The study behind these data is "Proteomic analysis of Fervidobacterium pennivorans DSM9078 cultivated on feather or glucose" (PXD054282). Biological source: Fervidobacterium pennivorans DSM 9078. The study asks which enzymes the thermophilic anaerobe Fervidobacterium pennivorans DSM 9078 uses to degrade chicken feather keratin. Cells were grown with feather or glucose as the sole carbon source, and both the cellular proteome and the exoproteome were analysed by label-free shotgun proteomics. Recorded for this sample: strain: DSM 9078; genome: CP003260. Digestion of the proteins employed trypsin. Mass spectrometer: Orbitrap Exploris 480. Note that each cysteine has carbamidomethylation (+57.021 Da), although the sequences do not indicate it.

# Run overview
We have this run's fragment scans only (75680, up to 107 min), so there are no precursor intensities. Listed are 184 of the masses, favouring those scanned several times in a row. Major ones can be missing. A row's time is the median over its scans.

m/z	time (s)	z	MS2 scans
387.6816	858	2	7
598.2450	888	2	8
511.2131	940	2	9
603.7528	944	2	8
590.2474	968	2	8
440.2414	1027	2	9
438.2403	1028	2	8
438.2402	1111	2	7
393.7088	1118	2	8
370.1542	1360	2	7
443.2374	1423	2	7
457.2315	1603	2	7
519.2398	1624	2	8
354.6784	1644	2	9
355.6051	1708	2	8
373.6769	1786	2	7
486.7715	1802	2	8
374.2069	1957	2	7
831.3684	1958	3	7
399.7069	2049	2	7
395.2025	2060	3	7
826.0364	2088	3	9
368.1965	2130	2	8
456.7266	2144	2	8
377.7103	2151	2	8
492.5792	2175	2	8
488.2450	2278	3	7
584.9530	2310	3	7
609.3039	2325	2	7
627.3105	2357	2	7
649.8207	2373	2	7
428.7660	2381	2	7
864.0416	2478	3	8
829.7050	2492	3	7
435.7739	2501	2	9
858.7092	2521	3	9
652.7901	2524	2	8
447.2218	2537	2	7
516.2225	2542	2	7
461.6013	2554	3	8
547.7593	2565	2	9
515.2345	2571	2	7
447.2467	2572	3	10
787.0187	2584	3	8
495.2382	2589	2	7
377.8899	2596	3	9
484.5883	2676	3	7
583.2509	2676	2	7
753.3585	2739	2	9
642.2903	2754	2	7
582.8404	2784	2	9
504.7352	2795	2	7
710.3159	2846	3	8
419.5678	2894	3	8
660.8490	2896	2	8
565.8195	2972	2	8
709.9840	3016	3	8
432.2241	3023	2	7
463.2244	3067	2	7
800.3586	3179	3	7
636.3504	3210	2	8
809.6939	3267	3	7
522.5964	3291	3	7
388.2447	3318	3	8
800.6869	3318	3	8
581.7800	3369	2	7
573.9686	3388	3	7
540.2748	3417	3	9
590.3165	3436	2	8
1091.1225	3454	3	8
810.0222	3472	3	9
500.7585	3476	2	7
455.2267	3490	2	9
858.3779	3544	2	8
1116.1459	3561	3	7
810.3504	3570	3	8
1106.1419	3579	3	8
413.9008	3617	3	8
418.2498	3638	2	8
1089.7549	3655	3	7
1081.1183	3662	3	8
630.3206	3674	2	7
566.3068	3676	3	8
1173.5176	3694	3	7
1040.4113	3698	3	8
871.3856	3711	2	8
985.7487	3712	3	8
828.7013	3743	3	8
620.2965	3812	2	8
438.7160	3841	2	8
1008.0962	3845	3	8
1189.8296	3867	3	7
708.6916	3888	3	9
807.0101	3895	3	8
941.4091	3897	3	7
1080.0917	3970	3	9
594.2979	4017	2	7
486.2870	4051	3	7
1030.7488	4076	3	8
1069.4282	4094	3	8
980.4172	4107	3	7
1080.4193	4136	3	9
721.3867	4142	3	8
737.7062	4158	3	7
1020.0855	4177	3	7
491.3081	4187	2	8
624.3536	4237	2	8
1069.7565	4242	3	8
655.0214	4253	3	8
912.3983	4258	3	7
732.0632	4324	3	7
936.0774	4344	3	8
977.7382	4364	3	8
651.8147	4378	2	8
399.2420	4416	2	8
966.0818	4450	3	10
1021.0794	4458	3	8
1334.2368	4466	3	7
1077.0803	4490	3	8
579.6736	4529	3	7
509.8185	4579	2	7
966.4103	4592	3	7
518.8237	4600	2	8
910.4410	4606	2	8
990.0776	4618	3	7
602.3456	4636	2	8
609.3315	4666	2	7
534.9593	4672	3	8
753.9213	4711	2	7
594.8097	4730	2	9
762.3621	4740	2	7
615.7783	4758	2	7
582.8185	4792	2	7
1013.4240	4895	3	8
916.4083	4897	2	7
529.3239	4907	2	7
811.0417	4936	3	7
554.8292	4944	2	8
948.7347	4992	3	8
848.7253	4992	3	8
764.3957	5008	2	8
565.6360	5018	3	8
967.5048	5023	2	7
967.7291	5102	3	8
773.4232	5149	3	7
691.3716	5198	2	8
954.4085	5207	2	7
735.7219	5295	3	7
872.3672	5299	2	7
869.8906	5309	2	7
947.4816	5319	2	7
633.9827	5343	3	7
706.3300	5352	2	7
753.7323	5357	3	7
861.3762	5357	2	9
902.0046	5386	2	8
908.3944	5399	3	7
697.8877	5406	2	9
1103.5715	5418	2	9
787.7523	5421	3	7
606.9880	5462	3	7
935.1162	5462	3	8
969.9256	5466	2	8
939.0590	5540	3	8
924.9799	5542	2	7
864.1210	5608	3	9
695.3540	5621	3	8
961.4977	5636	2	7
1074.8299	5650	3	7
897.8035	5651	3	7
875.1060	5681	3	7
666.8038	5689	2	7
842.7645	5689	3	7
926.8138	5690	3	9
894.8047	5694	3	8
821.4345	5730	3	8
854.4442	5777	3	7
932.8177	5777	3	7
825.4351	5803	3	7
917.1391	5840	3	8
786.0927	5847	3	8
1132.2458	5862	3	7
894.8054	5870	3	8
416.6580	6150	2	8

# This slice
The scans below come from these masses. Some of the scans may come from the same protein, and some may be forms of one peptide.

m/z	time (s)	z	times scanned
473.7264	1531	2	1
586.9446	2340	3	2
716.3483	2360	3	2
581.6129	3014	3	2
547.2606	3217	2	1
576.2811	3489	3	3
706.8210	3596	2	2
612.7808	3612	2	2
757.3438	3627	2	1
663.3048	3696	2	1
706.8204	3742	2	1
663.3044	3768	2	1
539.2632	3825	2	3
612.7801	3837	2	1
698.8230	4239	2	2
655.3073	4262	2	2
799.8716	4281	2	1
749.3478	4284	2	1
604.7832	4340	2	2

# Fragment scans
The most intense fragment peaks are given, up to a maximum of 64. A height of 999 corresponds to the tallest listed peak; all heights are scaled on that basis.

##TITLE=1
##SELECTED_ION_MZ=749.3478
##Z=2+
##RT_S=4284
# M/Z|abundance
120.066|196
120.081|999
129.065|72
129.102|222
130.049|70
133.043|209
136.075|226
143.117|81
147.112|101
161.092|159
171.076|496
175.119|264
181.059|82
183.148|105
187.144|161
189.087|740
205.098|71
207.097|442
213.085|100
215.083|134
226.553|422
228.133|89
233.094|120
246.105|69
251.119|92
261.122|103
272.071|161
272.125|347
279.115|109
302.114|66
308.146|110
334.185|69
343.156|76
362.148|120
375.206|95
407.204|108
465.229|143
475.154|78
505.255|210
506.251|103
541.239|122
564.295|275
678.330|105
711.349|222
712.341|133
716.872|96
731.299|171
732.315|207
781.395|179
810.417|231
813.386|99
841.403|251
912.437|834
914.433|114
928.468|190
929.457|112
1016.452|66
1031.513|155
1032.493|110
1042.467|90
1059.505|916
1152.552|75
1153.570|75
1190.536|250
Peak labels: 120.066 is y1; 120.081 is immonium F; 136.075 is immonium Y; 189.087 is y2-H2O; 205.098 is MT-CO internal; 207.097 is y2; 215.083 is MT-H2O internal; 233.094 is MT internal; 251.119 is FM-CO internal; 279.115 is FM internal; 308.146 is y3; 334.185 is PVH internal; 465.229 is b4; 564.295 is b5; 678.330 is b6; 841.403 is b7; 912.437 is b8; 1016.452 is y9-NH3; 1031.513 is a9; 1042.467 is b9-NH3; 1059.505 is b9; 1190.536 is b10
Peptide call: MPVHVNYAFMTST
Confidence in the match: 99%
Protein: ABC-type sugar transport system, periplasmic component (Ferpe_0452, H9UAP9)

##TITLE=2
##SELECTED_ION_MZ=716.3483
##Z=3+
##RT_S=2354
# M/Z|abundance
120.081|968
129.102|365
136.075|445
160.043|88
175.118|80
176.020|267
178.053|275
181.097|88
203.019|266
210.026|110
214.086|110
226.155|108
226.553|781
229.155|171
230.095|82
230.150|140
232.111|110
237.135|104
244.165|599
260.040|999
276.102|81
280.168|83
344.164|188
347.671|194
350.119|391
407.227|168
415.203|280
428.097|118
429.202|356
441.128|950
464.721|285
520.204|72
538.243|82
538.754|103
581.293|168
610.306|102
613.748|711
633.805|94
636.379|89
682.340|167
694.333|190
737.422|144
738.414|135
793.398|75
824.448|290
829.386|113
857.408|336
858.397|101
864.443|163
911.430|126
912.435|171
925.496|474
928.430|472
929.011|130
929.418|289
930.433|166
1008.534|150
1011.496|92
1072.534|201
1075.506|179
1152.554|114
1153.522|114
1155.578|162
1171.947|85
Peak labels: 120.081 is immonium F; 129.102 is y1-H2O; 136.075 is immonium Y; 181.097 is b2-CH4SO; 226.155 is y2-H2O; 232.111 is b4-H2O^2; 244.165 is y2; 280.168 is b3-CH4SO; 344.164 is b3; 347.671 is b6^2; 407.227 is y3; 429.202 is b7^2; 464.721 is b8^2; 610.306 is y10^2; 636.379 is y5; 694.333 is b6; 737.422 is y6; 793.398 is b7-CH4SO; 824.448 is y7; 857.408 is b7; 925.496 is y8; 928.430 is b8; 1008.534 is y9-CH4SO; 1072.534 is y9; 1075.506 is b9
Peptide call: M[Oxidation]PVHVNYAFM[Oxidation]TSTTKYPK
Confidence in the match: 99%
Protein: ABC-type sugar transport system, periplasmic component (Ferpe_0452, H9UAP9)

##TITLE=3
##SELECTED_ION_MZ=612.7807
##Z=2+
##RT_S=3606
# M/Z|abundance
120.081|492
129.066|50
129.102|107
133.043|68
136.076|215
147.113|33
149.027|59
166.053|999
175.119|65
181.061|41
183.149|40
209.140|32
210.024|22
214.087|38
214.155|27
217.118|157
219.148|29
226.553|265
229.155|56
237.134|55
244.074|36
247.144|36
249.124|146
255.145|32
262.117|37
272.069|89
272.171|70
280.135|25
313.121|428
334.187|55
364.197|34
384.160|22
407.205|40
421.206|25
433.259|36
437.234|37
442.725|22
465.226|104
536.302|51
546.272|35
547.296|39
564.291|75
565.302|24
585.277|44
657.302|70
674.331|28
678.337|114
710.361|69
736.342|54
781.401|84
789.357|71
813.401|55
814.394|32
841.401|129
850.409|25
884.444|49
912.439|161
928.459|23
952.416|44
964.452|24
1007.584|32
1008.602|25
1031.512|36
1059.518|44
Against scan 1, this peptide measures about 273.13 Da lighter. The peaks in common include scan 1's b4, b5, b6, b7, b8 and b9.
Peak labels: 120.081 is immonium F; 136.076 is immonium Y; 166.053 is y1; 209.140 is VH-CO internal; 237.134 is VH internal; 249.124 is y2-CH4SO; 313.121 is y2; 334.187 is PVH internal; 384.160 is y3; 421.206 is b7^2; 437.234 is a4; 465.226 is b4; 536.302 is a5; 547.296 is PVHVN internal; 564.291 is b5; 678.337 is b6; 710.361 is PVHVNY internal; 813.401 is a7; 841.401 is b7; 884.444 is a8; 912.439 is b8; 1031.512 is a9; 1059.518 is b9
Peptide call: MPVHVNYAFM[Oxidation]
Confidence in the match: 99%
Protein: ABC-type sugar transport system, periplasmic component (Ferpe_0452, H9UAP9)

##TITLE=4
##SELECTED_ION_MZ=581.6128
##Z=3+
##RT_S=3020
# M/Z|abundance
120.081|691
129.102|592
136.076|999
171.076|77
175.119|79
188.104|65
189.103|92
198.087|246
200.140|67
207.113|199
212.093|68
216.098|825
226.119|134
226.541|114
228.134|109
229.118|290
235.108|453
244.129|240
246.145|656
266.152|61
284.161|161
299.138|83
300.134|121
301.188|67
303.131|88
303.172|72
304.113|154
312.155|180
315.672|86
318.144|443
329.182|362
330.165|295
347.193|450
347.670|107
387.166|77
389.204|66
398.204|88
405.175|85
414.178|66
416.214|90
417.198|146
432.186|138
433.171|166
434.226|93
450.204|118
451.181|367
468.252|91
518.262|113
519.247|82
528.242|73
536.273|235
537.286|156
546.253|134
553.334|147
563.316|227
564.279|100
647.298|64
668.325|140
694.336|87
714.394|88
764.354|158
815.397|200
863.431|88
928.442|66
Relative to scan 2, the neutral mass is about 404.21 Da lighter. Shared peaks include scan 2's b6, b6^2 and b8. Moved by the same mass: scan 2's y9 to 668.325 (y6 here).
Peak labels: 120.081 is immonium F; 129.102 is y1-H2O; 136.076 is immonium Y; 347.670 is b6^2; 537.286 is y5; 668.325 is y6; 694.336 is b6; 815.397 is y7; 928.442 is b8
Peptide call: M[Oxidation]PVHVNYAFMTSTTK
Confidence in the match: 90%
Protein: ABC-type sugar transport system, periplasmic component (Ferpe_0452, H9UAP9)

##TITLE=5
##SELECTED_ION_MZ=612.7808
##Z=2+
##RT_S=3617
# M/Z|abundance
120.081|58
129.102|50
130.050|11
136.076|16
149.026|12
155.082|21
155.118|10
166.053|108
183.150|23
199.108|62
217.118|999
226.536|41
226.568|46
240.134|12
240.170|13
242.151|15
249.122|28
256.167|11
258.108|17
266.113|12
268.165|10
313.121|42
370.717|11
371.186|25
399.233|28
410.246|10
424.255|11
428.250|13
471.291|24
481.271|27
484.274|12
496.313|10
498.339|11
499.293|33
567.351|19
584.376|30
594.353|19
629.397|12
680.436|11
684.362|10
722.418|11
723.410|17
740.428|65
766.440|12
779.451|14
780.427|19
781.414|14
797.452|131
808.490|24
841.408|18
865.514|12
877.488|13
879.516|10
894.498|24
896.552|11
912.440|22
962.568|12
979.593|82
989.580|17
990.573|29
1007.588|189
Peak labels: 120.081 is immonium F; 136.076 is immonium Y; 166.053 is y1; 249.122 is y2-CH4SO; 313.121 is y2; 841.408 is b7; 912.440 is b8
Peptide call: MPVHVNYAFM[Oxidation]
Confidence in the match: 35%
Lower-ranked matches: something else [65%]
Protein: ABC-type sugar transport system, periplasmic component (Ferpe_0452, H9UAP9), if the peptide is right

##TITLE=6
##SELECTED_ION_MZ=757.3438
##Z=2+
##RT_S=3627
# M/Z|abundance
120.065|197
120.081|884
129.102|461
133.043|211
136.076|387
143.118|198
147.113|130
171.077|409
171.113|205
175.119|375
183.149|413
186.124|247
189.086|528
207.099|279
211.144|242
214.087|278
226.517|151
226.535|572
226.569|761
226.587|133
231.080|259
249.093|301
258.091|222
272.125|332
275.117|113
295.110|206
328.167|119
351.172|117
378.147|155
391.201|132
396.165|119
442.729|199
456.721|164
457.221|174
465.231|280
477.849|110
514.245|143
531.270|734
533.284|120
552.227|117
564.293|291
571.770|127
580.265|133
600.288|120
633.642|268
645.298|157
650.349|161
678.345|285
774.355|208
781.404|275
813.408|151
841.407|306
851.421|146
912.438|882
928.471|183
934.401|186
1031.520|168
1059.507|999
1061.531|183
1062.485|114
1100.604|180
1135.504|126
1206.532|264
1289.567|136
Compared with scan 1, the neutral mass is about 15.99 Da heavier. Recurring here: scan 1's b4, b5, b6, b7, b8, b9, y1 and y2. Shifted by that mass: that scan's b10 to 1206.532.
Peak labels: 120.065 is y1; 120.081 is immonium F; 136.076 is immonium Y; 189.086 is y2-H2O; 207.099 is y2; 328.167 is b3; 456.721 is b8^2; 457.221 is b8^2 isotope; 465.231 is b4; 564.293 is b5; 645.298 is b11-H2O^2; 678.345 is b6; 813.408 is a7; 841.407 is b7; 912.438 is b8; 1059.507 is b9; 1206.532 is b10; 1289.567 is b11-H2O
Peptide call: MPVHVNYAFM[Oxidation]TST
Confidence in the match: 99%
Protein: ABC-type sugar transport system, periplasmic component (Ferpe_0452, H9UAP9)

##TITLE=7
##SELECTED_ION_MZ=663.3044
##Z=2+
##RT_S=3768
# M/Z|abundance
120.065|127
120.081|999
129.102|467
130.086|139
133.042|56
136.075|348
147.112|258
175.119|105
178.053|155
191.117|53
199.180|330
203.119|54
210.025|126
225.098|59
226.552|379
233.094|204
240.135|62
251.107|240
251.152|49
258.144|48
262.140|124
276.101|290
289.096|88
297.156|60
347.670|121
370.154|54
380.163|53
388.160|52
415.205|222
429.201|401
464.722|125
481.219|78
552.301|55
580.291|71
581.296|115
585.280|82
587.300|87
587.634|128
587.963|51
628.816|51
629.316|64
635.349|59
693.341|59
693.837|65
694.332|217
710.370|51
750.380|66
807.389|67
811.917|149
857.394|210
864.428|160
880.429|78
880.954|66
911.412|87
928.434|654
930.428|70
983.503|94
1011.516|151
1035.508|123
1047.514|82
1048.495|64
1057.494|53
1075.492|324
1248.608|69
Against scan 4, the neutral mass is about 417.22 Da lighter. Recurring here: scan 4's b6, b6^2 and b8. Shifted by that mass: that scan's y5 to 120.065 (y1 here), y6 to 251.107 (y2 here).
Peak labels: 120.065 is y1; 120.081 is immonium F; 136.075 is immonium Y; 233.094 is y2-H2O; 251.107 is y2; 347.670 is b6^2; 380.163 is y3-H2O; 429.201 is b7^2; 464.722 is b8^2; 481.219 is b4; 580.291 is b5; 694.332 is b6; 857.394 is b7; 911.412 is b8-NH3; 928.434 is b8; 1057.494 is b9-H2O; 1075.492 is b9
Peptide call: M[Oxidation]PVHVNYAFMT
Confidence in the match: 95%
Protein: ABC-type sugar transport system, periplasmic component (Ferpe_0452, H9UAP9)

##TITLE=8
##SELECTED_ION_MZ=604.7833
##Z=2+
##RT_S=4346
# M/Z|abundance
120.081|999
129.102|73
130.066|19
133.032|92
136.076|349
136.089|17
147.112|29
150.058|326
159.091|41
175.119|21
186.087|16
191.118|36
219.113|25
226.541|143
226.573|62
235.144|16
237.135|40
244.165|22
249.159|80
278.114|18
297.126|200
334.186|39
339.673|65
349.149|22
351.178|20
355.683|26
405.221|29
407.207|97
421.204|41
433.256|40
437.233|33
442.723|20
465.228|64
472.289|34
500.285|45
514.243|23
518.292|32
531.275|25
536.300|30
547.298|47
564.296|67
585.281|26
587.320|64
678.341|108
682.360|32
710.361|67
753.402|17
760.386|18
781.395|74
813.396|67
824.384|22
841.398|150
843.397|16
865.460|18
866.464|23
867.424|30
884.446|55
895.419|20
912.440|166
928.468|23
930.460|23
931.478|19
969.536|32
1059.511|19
Relative to scan 3, this peptide measures about 15.99 Da lighter. The peaks in common include that scan's b4, b5, b6, b7, b7^2, b8 and b9. Moved by the same mass: that scan's y1 to 150.058, y2 to 297.126.
Peak labels: 120.081 is immonium F; 136.076 is immonium Y; 150.058 is y1; 191.118 is AF-CO internal; 219.113 is AF internal; 237.135 is VH internal; 278.114 is NY internal; 297.126 is y2; 334.186 is PVH internal; 339.673 is b6^2; 349.149 is NYA internal; 351.178 is HVN internal; 421.204 is b7^2; 433.256 is PVHV internal; 437.233 is a4; 465.228 is b4; 514.243 is HVNY internal; 536.300 is a5; 547.298 is PVHVN internal; 564.296 is b5; 678.341 is b6; 710.361 is PVHVNY internal; 841.398 is b7; 884.446 is a8; 895.419 is b8-NH3; 912.440 is b8; 1059.511 is b9
Peptide call: MPVHVNYAFM
Confidence in the match: 99%
Protein: ABC-type sugar transport system, periplasmic component (Ferpe_0452, H9UAP9)

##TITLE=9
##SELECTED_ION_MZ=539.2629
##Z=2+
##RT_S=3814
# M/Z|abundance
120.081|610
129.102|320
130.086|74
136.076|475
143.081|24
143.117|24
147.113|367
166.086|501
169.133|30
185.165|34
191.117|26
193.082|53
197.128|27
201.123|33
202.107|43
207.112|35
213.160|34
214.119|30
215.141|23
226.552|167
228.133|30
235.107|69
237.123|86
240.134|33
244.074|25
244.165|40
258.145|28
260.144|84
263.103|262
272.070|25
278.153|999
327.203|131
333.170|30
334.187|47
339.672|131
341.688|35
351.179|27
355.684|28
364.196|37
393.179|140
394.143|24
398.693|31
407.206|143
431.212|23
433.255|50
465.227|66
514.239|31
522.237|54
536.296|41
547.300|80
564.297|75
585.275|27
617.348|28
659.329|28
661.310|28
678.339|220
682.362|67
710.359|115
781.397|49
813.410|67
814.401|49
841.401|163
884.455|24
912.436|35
Compared with scan 8, the neutral mass is about 131.04 Da lighter. Recurring here: that scan's b4, b5, b6, b6^2, b7 and b8. Moved by the same mass: that scan's y2 to 166.086 (y1 here).
Peak labels: 120.081 is immonium F; 136.076 is immonium Y; 166.086 is y1; 237.123 is y2; 334.187 is PVH internal; 339.672 is b6^2; 351.179 is HVN internal; 433.255 is PVHV internal; 465.227 is b4; 514.239 is HVNY internal; 547.300 is PVHVN internal; 564.297 is b5; 661.310 is b6-NH3; 678.339 is b6; 710.359 is PVHVNY internal; 813.410 is a7; 841.401 is b7; 912.436 is b8
Peptide call: MPVHVNYAF
Confidence in the match: 95%
Protein: ABC-type sugar transport system, periplasmic component (Ferpe_0452, H9UAP9)

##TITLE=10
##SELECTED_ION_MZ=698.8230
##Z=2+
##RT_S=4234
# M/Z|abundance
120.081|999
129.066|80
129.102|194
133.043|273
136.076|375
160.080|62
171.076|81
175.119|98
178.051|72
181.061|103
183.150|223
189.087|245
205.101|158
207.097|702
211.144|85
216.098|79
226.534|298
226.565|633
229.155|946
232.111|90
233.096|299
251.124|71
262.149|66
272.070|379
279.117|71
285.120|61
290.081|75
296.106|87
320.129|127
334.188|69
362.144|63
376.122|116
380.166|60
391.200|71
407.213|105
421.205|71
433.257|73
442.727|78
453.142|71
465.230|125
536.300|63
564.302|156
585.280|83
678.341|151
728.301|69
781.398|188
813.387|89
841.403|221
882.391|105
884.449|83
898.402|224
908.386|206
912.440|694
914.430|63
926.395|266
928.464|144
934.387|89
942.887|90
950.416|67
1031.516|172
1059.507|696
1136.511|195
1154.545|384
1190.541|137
Compared with scan 1, the neutral mass is about 101.05 Da lighter. The peaks in common include that scan's b4, b5, b6, b7, b8, b9 and b10. Shifted by that mass: scan 1's y3 to 207.097 (y2 here).
Peak labels: 120.081 is immonium F; 136.076 is immonium Y; 189.087 is y2-H2O; 207.097 is y2; 320.129 is y3-H2O; 334.188 is PVH internal; 380.166 is FMT internal; 421.205 is b7^2; 433.257 is PVHV internal; 465.230 is b4; 536.300 is a5; 564.302 is b5; 678.341 is b6; 841.403 is b7; 884.449 is a8; 912.440 is b8; 1031.516 is a9; 1059.507 is b9; 1190.541 is b10
Peptide call: MPVHVNYAFMTS
Confidence in the match: 99%
Protein: ABC-type sugar transport system, periplasmic component (Ferpe_0452, H9UAP9)

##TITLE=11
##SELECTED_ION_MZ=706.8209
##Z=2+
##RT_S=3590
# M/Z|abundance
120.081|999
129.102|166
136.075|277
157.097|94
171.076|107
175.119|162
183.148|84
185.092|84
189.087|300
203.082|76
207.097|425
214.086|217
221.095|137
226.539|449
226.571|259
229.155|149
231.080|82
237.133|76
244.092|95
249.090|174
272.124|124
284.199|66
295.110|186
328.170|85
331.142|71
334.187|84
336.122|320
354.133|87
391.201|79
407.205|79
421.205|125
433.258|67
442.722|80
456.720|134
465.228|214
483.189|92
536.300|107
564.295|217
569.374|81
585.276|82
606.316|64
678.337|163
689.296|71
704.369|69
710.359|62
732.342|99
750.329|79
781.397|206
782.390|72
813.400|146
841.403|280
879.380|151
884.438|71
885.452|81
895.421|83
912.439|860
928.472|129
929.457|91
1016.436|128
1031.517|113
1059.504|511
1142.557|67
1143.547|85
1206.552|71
Relative to scan 10, the neutral mass is about 16.00 Da heavier. The peaks in common include that scan's b4, b5, b6, b7, b7^2, b8, b9 and y2. Shifted by that mass: that scan's b10 to 1206.552.
Peak labels: 120.081 is immonium F; 136.075 is immonium Y; 189.087 is y2-H2O; 207.097 is y2; 221.095 is M[Oxidation]T-CO internal; 231.080 is M[Oxidation]T-H2O internal; 237.133 is VH internal; 249.090 is M[Oxidation]T internal; 295.110 is FM[Oxidation] internal; 328.170 is b3; 334.187 is PVH internal; 336.122 is y3-H2O; 354.133 is y3; 421.205 is b7^2; 433.258 is PVHV internal; 456.720 is b8^2; 465.228 is b4; 483.189 is y4-H2O; 536.300 is a5; 564.295 is b5; 678.337 is b6; 710.359 is PVHVNY internal; 841.403 is b7; 884.438 is a8; 895.421 is b8-NH3; 912.439 is b8; 1031.517 is a9; 1059.504 is b9; 1206.552 is b10
Peptide call: MPVHVNYAFM[Oxidation]TS
Confidence in the match: 99%
Protein: ABC-type sugar transport system, periplasmic component (Ferpe_0452, H9UAP9)

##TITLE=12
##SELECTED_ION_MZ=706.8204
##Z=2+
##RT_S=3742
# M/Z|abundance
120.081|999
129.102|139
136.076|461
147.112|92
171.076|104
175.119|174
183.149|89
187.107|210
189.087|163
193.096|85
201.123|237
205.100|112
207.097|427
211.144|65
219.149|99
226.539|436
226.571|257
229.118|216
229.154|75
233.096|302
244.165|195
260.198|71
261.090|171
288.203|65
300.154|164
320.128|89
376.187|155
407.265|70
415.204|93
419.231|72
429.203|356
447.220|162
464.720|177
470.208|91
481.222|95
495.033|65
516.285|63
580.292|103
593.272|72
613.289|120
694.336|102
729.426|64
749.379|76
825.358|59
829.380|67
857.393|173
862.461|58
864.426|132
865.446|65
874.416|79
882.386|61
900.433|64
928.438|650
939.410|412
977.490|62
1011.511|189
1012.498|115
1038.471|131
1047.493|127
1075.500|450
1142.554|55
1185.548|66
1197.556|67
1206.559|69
Against scan 10, this peptide measures about 15.99 Da heavier. Shared peaks include scan 10's y2. Moved by the same mass, divided by the ion's charge: scan 10's b4 to 481.222, b5 to 580.292, b6 to 694.336, b7 to 857.393, b7^2 to 429.203.
Peak labels: 120.081 is immonium F; 136.076 is immonium Y; 189.087 is y2-H2O; 205.100 is MT-CO internal; 207.097 is y2; 233.096 is MT internal; 320.128 is y3-H2O; 429.203 is b7^2; 464.720 is b8^2; 481.222 is b4; 580.292 is b5; 694.336 is b6; 857.393 is b7; 928.438 is b8; 1011.511 is b9-CH4SO; 1075.500 is b9; 1206.559 is b10
Peptide call: M[Oxidation]PVHVNYAFMTS
Confidence in the match: 90%
Lower-ranked matches: MPVH[Oxidation]VNYAFMTS [5%]
Protein: ABC-type sugar transport system, periplasmic component (Ferpe_0452, H9UAP9)

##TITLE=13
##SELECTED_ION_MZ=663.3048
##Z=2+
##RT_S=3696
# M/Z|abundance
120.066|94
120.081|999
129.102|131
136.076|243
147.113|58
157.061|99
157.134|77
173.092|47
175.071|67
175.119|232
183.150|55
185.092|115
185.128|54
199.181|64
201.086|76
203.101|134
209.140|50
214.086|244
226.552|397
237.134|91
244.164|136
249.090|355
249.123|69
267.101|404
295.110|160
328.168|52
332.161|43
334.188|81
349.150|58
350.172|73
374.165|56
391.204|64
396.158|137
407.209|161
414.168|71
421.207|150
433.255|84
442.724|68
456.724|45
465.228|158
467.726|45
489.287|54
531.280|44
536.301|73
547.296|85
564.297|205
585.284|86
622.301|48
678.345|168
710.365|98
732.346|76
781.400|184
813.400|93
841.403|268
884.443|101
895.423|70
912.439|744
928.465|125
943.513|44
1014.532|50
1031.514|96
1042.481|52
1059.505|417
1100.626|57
Compared with scan 12, the neutral mass is about 87.03 Da lighter. Shifted by that mass, divided by the ion's charge: that scan's b8 to 841.403 (b7 here), b8^2 to 421.207 (b7^2 here), y2 to 120.066 (y1 here).
Peak labels: 120.066 is y1; 120.081 is immonium F; 136.076 is immonium Y; 203.101 is y2-CH4SO; 209.140 is VH-CO internal; 237.134 is VH internal; 249.090 is y2-H2O; 267.101 is y2; 295.110 is FM[Oxidation] internal; 328.168 is b3; 334.188 is PVH internal; 349.150 is NYA internal; 350.172 is y3-CH4SO; 396.158 is y3-H2O; 414.168 is y3; 421.207 is b7^2; 433.255 is PVHV internal; 456.724 is b8^2; 465.228 is b4; 536.301 is a5; 547.296 is PVHVN internal; 564.297 is b5; 678.345 is b6; 710.365 is PVHVNY internal; 841.403 is b7; 884.443 is a8; 912.439 is b8; 1031.514 is a9; 1042.481 is b9-NH3; 1059.505 is b9
Peptide call: MPVHVNYAFM[Oxidation]T
Confidence in the match: 99%
Protein: ABC-type sugar transport system, periplasmic component (Ferpe_0452, H9UAP9)

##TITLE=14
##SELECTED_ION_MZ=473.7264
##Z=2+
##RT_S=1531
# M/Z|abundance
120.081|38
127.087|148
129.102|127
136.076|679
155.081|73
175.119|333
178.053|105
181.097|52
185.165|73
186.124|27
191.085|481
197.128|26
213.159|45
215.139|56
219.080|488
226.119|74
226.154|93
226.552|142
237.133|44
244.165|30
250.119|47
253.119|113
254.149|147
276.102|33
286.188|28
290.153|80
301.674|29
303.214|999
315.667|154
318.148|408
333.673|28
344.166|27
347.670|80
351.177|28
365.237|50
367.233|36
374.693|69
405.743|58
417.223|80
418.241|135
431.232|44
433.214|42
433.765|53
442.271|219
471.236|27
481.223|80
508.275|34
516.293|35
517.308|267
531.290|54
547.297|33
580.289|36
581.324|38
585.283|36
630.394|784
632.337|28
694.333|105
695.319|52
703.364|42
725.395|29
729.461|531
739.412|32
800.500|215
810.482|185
Peak labels: 136.076 is immonium Y; 181.097 is b2-CH4SO; 253.119 is y2; 344.166 is b3; 347.670 is b6^2; 417.223 is b4-CH4SO; 481.223 is b4; 516.293 is b5-CH4SO; 580.289 is b5; 694.333 is b6
Peptide call: M[Oxidation]PVHVNYA
Confidence in the match: 35%
Lower-ranked matches: something else [65%]
Protein: ABC-type sugar transport system, periplasmic component (Ferpe_0452, H9UAP9), if the peptide is right

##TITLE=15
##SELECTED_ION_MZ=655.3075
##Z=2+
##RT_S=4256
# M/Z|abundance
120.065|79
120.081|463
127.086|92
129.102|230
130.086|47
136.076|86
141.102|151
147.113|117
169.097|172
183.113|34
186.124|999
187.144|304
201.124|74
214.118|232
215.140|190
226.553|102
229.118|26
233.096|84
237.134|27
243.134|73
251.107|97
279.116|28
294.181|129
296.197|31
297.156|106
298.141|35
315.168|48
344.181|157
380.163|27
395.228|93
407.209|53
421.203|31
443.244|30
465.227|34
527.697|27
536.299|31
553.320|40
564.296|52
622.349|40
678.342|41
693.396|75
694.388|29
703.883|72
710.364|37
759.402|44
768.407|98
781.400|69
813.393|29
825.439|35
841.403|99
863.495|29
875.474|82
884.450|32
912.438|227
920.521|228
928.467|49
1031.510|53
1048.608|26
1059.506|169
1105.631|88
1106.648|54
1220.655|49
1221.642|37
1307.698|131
Compared with scan 7, the neutral mass is about 15.99 Da lighter. Shared peaks include scan 7's y1 and y2. Moved by the same mass, divided by the ion's charge: scan 7's b4 to 465.227, b5 to 564.296, b6 to 678.342, b7 to 841.403, b7^2 to 421.203.
Peak labels: 120.065 is y1; 120.081 is immonium F; 136.076 is immonium Y; 233.096 is y2-H2O; 251.107 is y2; 380.163 is y3-H2O; 421.203 is b7^2; 465.227 is b4; 536.299 is a5; 564.296 is b5; 678.342 is b6; 710.364 is PVHVNY internal; 841.403 is b7; 912.438 is b8; 1031.510 is a9; 1059.506 is b9
Peptide call: MPVHVNYAFMT
Confidence in the match: 99%
Protein: ABC-type sugar transport system, periplasmic component (Ferpe_0452, H9UAP9)

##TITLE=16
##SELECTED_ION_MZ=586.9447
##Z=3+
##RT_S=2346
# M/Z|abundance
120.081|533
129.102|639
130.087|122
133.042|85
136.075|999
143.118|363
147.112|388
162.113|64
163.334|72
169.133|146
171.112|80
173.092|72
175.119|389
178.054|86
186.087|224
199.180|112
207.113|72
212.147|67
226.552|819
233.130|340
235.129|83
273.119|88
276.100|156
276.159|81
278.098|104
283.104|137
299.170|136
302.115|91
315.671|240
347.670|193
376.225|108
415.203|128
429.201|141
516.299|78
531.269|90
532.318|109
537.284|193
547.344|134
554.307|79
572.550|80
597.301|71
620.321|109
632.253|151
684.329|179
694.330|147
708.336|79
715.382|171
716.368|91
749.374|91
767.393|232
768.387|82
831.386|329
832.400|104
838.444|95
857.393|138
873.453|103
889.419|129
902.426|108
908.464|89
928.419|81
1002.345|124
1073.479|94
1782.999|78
Compared with scan 4, the neutral mass is about 16.00 Da heavier. Shared peaks include that scan's b6, b6^2 and y5. Shifted by that mass: scan 4's y6 to 684.329, y7 to 831.386.
Peak labels: 120.081 is immonium F; 129.102 is y1-H2O; 130.087 is y1-NH3; 136.075 is immonium Y; 147.112 is y1; 347.670 is b6^2; 429.201 is b7^2; 537.284 is y5; 620.321 is y6-CH4SO; 684.329 is y6; 694.330 is b6; 708.336 is y12^2; 767.393 is y7-CH4SO; 831.386 is y7; 857.393 is b7; 902.426 is y8; 928.419 is b8
Peptide call: M[Oxidation]PVHVNYAFM[Oxidation]TSTTK
Confidence in the match: 99%
Protein: ABC-type sugar transport system, periplasmic component (Ferpe_0452, H9UAP9)

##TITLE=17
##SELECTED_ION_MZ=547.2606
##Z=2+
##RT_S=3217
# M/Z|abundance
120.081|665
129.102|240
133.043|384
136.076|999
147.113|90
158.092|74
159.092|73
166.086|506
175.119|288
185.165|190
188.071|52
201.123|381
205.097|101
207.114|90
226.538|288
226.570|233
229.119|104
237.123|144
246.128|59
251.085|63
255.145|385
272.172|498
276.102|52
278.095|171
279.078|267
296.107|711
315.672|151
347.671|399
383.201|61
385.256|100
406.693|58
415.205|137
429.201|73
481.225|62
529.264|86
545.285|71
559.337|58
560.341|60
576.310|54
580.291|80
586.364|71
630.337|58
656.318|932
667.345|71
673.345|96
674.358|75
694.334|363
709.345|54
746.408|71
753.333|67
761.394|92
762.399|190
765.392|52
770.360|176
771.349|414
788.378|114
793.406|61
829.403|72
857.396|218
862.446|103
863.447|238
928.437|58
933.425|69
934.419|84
Compared with scan 9, this peptide measures about 16.00 Da heavier. The peaks in common include scan 9's y1 and y2. Shifted by that mass, divided by the ion's charge: that scan's b4 to 481.225, b5 to 580.291, b6 to 694.334, b6^2 to 347.671, b7 to 857.396.
Peak labels: 120.081 is immonium F; 136.076 is immonium Y; 166.086 is y1; 237.123 is y2; 347.671 is b6^2; 429.201 is b7^2; 481.225 is b4; 580.291 is b5; 630.337 is b6-CH4SO; 694.334 is b6; 829.403 is a7; 857.396 is b7; 928.437 is b8
Peptide call: M[Oxidation]PVHVNYAF
Confidence in the match: 95%
Protein: ABC-type sugar transport system, periplasmic component (Ferpe_0452, H9UAP9)

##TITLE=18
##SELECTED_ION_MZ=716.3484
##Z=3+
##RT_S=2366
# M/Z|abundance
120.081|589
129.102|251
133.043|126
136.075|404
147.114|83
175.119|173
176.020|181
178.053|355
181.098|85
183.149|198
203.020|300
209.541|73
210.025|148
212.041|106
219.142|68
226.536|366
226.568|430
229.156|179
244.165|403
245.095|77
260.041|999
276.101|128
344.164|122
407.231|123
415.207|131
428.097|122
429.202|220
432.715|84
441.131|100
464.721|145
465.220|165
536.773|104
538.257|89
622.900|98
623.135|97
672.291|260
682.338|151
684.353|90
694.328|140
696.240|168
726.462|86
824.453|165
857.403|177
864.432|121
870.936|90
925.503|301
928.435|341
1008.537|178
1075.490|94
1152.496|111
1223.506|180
The same precursor as scan 2 and at about the same time. The peaks in common include scan 2's b7^2, b8, b8^2, b9, y2, y3, y7 and y8.
Peak labels: 120.081 is immonium F; 129.102 is y1-H2O; 136.075 is immonium Y; 147.114 is y1; 181.098 is b2-CH4SO; 244.165 is y2; 245.095 is b2; 344.164 is b3; 407.231 is y3; 429.202 is b7^2; 464.721 is b8^2; 465.220 is b8^2 isotope; 536.773 is y9^2; 538.257 is b9^2; 694.328 is b6; 824.453 is y7; 857.403 is b7; 864.432 is b8-CH4SO; 925.503 is y8; 928.435 is b8; 1008.537 is y9-CH4SO; 1075.490 is b9
Peptide call: M[Oxidation]PVHVNYAFM[Oxidation]TSTTKYPK
Confidence in the match: 99%
Protein: ABC-type sugar transport system, periplasmic component (Ferpe_0452, H9UAP9)

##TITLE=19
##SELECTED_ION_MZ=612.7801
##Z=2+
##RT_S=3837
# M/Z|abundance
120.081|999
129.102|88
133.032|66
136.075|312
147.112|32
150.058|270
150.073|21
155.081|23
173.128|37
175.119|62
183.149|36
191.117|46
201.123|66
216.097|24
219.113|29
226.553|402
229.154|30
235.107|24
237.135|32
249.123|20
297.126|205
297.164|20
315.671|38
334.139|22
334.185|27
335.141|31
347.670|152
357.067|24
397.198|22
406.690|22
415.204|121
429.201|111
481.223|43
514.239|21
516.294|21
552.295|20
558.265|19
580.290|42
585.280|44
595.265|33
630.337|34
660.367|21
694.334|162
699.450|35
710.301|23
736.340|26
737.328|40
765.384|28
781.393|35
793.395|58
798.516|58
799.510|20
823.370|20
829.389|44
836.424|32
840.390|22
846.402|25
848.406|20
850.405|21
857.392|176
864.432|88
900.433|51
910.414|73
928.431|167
Against scan 8, this peptide measures about 15.99 Da heavier. Shared peaks include that scan's y1 and y2. Shifted by that mass, divided by the ion's charge: that scan's b4 to 481.223, b5 to 580.290, b6 to 694.334, b6^2 to 347.670, b7 to 857.392.
Peak labels: 120.081 is immonium F; 136.075 is immonium Y; 150.058 is y1; 191.117 is AF-CO internal; 219.113 is AF internal; 235.107 is YA internal; 237.135 is VH internal; 297.126 is y2; 334.185 is PVH internal; 347.670 is b6^2; 429.201 is b7^2; 481.223 is b4; 514.239 is HVNY internal; 516.294 is b5-CH4SO; 552.295 is a5; 580.290 is b5; 630.337 is b6-CH4SO; 694.334 is b6; 793.395 is b7-CH4SO; 857.392 is b7; 864.432 is b8-CH4SO; 900.433 is a8; 910.414 is b8-H2O; 928.431 is b8
Peptide call: M[Oxidation]PVHVNYAFM
Confidence in the match: 95%
Protein: ABC-type sugar transport system, periplasmic component (Ferpe_0452, H9UAP9)

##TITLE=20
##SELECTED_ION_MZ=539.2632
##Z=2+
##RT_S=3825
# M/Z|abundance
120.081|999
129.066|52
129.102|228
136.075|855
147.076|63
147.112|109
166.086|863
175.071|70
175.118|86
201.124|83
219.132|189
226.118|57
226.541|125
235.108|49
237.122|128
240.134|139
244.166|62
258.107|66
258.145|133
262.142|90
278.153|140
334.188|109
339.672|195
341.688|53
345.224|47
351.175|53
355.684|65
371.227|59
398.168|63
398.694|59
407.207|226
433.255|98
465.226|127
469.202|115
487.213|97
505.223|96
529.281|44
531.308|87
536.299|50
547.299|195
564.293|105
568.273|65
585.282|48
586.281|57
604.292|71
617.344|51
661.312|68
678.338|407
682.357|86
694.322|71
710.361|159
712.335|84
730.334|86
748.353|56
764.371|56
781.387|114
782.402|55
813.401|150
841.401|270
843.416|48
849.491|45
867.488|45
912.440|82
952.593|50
Same precursor as scan 9 and at about the same time. The peaks in common include scan 9's b4, b5, b6, b6^2, b7, b8, y1 and y2.
Peak labels: 120.081 is immonium F; 136.075 is immonium Y; 166.086 is y1; 235.108 is YA internal; 237.122 is y2; 334.188 is PVH internal; 339.672 is b6^2; 351.175 is HVN internal; 433.255 is PVHV internal; 465.226 is b4; 536.299 is a5; 547.299 is PVHVN internal; 564.293 is b5; 661.312 is b6-NH3; 678.338 is b6; 710.361 is PVHVNY internal; 813.401 is a7; 841.401 is b7; 912.440 is b8
Peptide call: MPVHVNYAF
Confidence in the match: 98%
Protein: ABC-type sugar transport system, periplasmic component (Ferpe_0452, H9UAP9)

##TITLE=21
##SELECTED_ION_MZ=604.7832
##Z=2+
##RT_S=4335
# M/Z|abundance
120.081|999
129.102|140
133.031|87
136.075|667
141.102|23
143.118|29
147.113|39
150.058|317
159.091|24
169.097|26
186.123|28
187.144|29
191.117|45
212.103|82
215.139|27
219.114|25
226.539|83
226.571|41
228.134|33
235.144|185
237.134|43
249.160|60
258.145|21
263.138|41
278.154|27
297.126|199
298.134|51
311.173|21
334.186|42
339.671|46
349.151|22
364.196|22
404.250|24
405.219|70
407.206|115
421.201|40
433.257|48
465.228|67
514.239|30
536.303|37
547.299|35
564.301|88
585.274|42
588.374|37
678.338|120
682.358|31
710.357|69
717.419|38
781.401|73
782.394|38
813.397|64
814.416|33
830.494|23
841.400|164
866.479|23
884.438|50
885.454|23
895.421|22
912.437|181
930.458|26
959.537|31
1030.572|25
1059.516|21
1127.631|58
Same precursor as scan 8 and at about the same time. Shared peaks include that scan's b6, b6^2, b7, b7^2, b8, b9, y1 and y2.
Peak labels: 120.081 is immonium F; 136.075 is immonium Y; 150.058 is y1; 191.117 is AF-CO internal; 219.114 is AF internal; 237.134 is VH internal; 297.126 is y2; 334.186 is PVH internal; 339.671 is b6^2; 349.151 is NYA internal; 421.201 is b7^2; 433.257 is PVHV internal; 465.228 is b4; 514.239 is HVNY internal; 536.303 is a5; 547.299 is PVHVN internal; 564.301 is b5; 678.338 is b6; 710.357 is PVHVNY internal; 841.400 is b7; 884.438 is a8; 895.421 is b8-NH3; 912.437 is b8; 1059.516 is b9
Peptide call: MPVHVNYAFM
Confidence in the match: 98%
Protein: ABC-type sugar transport system, periplasmic component (Ferpe_0452, H9UAP9)

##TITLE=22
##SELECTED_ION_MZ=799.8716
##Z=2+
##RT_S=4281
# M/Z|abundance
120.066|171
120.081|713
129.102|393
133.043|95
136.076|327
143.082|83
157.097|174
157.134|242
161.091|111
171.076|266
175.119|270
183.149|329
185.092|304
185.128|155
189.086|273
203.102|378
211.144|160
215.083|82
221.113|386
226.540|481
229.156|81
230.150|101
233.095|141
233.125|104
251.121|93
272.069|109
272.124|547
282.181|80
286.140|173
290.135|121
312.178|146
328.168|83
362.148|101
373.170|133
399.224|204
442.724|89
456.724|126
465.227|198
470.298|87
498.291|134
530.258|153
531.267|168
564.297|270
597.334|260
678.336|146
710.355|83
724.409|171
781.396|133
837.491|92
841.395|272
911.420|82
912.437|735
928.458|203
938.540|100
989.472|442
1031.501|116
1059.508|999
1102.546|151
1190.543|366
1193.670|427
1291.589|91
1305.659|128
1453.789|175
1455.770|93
Relative to scan 1, this peptide measures about 101.05 Da heavier. The peaks in common include scan 1's b4, b5, b6, b7, b8, b9, b10 and y1.
Peak labels: 120.066 is y1; 120.081 is immonium F; 136.076 is immonium Y; 203.102 is y2-H2O; 221.113 is y2; 290.135 is y3-H2O; 328.168 is b3; 456.724 is b8^2; 465.227 is b4; 530.258 is b9^2; 564.297 is b5; 678.336 is b6; 841.395 is b7; 912.437 is b8; 1059.508 is b9; 1190.543 is b10; 1291.589 is b11
Peptide call: MPVHVNYAFMTSTT
Confidence in the match: 99%
Protein: ABC-type sugar transport system, periplasmic component (Ferpe_0452, H9UAP9)

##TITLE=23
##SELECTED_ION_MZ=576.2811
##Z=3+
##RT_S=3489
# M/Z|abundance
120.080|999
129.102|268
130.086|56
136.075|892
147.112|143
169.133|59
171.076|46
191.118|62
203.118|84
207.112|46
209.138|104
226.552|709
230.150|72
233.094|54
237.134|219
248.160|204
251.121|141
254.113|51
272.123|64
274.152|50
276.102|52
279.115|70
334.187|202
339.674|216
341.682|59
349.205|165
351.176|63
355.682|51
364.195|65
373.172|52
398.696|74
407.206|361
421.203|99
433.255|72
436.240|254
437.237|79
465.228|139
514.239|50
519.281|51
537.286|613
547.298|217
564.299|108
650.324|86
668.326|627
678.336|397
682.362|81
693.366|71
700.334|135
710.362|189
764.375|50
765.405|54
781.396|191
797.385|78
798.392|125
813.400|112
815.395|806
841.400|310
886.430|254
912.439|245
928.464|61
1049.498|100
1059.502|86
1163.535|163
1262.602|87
Against scan 4, this peptide measures about 16.00 Da lighter. Shared peaks include that scan's y5, y6 and y7. Shifted by that mass, divided by the ion's charge: scan 4's b6 to 678.336, b6^2 to 339.674, b8 to 912.439.
Peak labels: 120.080 is immonium F; 129.102 is y1-H2O; 130.086 is y1-NH3; 136.075 is immonium Y; 147.112 is y1; 209.138 is VH-CO internal; 230.150 is y2-H2O; 233.094 is MT internal; 237.134 is VH internal; 248.160 is y2; 251.121 is FM-CO internal; 279.115 is FM internal; 334.187 is PVH internal; 339.674 is b6^2; 349.205 is y3; 351.176 is HVN internal; 421.203 is b7^2; 433.255 is PVHV internal; 436.240 is y4; 465.228 is b4; 514.239 is HVNY internal; 519.281 is y5-H2O; 537.286 is y5; 547.298 is PVHVN internal; 564.299 is b5; 650.324 is y6-H2O; 668.326 is y6; 678.336 is b6; 700.334 is y12^2; 710.362 is PVHVNY internal; 797.385 is y7-H2O; 798.392 is y14^2; 813.400 is a7; 815.395 is y7; 841.400 is b7; 886.430 is y8; 912.439 is b8; 1049.498 is y9; 1059.502 is b9; 1163.535 is y10; 1262.602 is y11
Peptide call: MPVHVNYAFMTSTTK
Confidence in the match: 99%
Protein: ABC-type sugar transport system, periplasmic component (Ferpe_0452, H9UAP9)

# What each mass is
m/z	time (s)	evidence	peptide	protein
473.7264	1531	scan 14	M[Oxidation]PVHVNYA (only a guess)	ABC-type sugar transport system, periplasmic component (H9UAP9), if the peptide is right
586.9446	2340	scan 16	M[Oxidation]PVHVNYAFM[Oxidation]TSTTK	ABC-type sugar transport system, periplasmic component (H9UAP9)
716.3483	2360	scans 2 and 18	M[Oxidation]PVHVNYAFM[Oxidation]TSTTKYPK	ABC-type sugar transport system, periplasmic component (H9UAP9)
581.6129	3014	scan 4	M[Oxidation]PVHVNYAFMTSTTK	ABC-type sugar transport system, periplasmic component (H9UAP9)
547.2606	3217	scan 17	M[Oxidation]PVHVNYAF	ABC-type sugar transport system, periplasmic component (H9UAP9)
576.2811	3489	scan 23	MPVHVNYAFMTSTTK	ABC-type sugar transport system, periplasmic component (H9UAP9)
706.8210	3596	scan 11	MPVHVNYAFM[Oxidation]TS	ABC-type sugar transport system, periplasmic component (H9UAP9)
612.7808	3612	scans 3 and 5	MPVHVNYAFM[Oxidation]	ABC-type sugar transport system, periplasmic component (H9UAP9)
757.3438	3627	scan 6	MPVHVNYAFM[Oxidation]TST	ABC-type sugar transport system, periplasmic component (H9UAP9)
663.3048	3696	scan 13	MPVHVNYAFM[Oxidation]T	ABC-type sugar transport system, periplasmic component (H9UAP9)
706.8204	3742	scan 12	M[Oxidation]PVHVNYAFMTS (site uncertain)	ABC-type sugar transport system, periplasmic component (H9UAP9)
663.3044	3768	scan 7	M[Oxidation]PVHVNYAFMT	ABC-type sugar transport system, periplasmic component (H9UAP9)
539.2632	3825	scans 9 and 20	MPVHVNYAF	ABC-type sugar transport system, periplasmic component (H9UAP9)
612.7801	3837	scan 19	M[Oxidation]PVHVNYAFM	ABC-type sugar transport system, periplasmic component (H9UAP9)
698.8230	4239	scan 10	MPVHVNYAFMTS	ABC-type sugar transport system, periplasmic component (H9UAP9)
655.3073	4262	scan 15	MPVHVNYAFMT	ABC-type sugar transport system, periplasmic component (H9UAP9)
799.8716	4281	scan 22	MPVHVNYAFMTSTT	ABC-type sugar transport system, periplasmic component (H9UAP9)
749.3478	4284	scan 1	MPVHVNYAFMTST	ABC-type sugar transport system, periplasmic component (H9UAP9)
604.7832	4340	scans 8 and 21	MPVHVNYAFM	ABC-type sugar transport system, periplasmic component (H9UAP9)

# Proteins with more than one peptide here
- Scans 1, 2, 3, 4, 6, 7, 8, 9, 10, 11, 12, 13, 15, 16, 17, 18, 19, 20, 21, 22 and 23: 8 peptides of ABC-type sugar transport system, periplasmic component (Ferpe_0452, H9UAP9). These scans cover residues 299-316 of its 462 residues. Scans 5 and 14 may belong here too.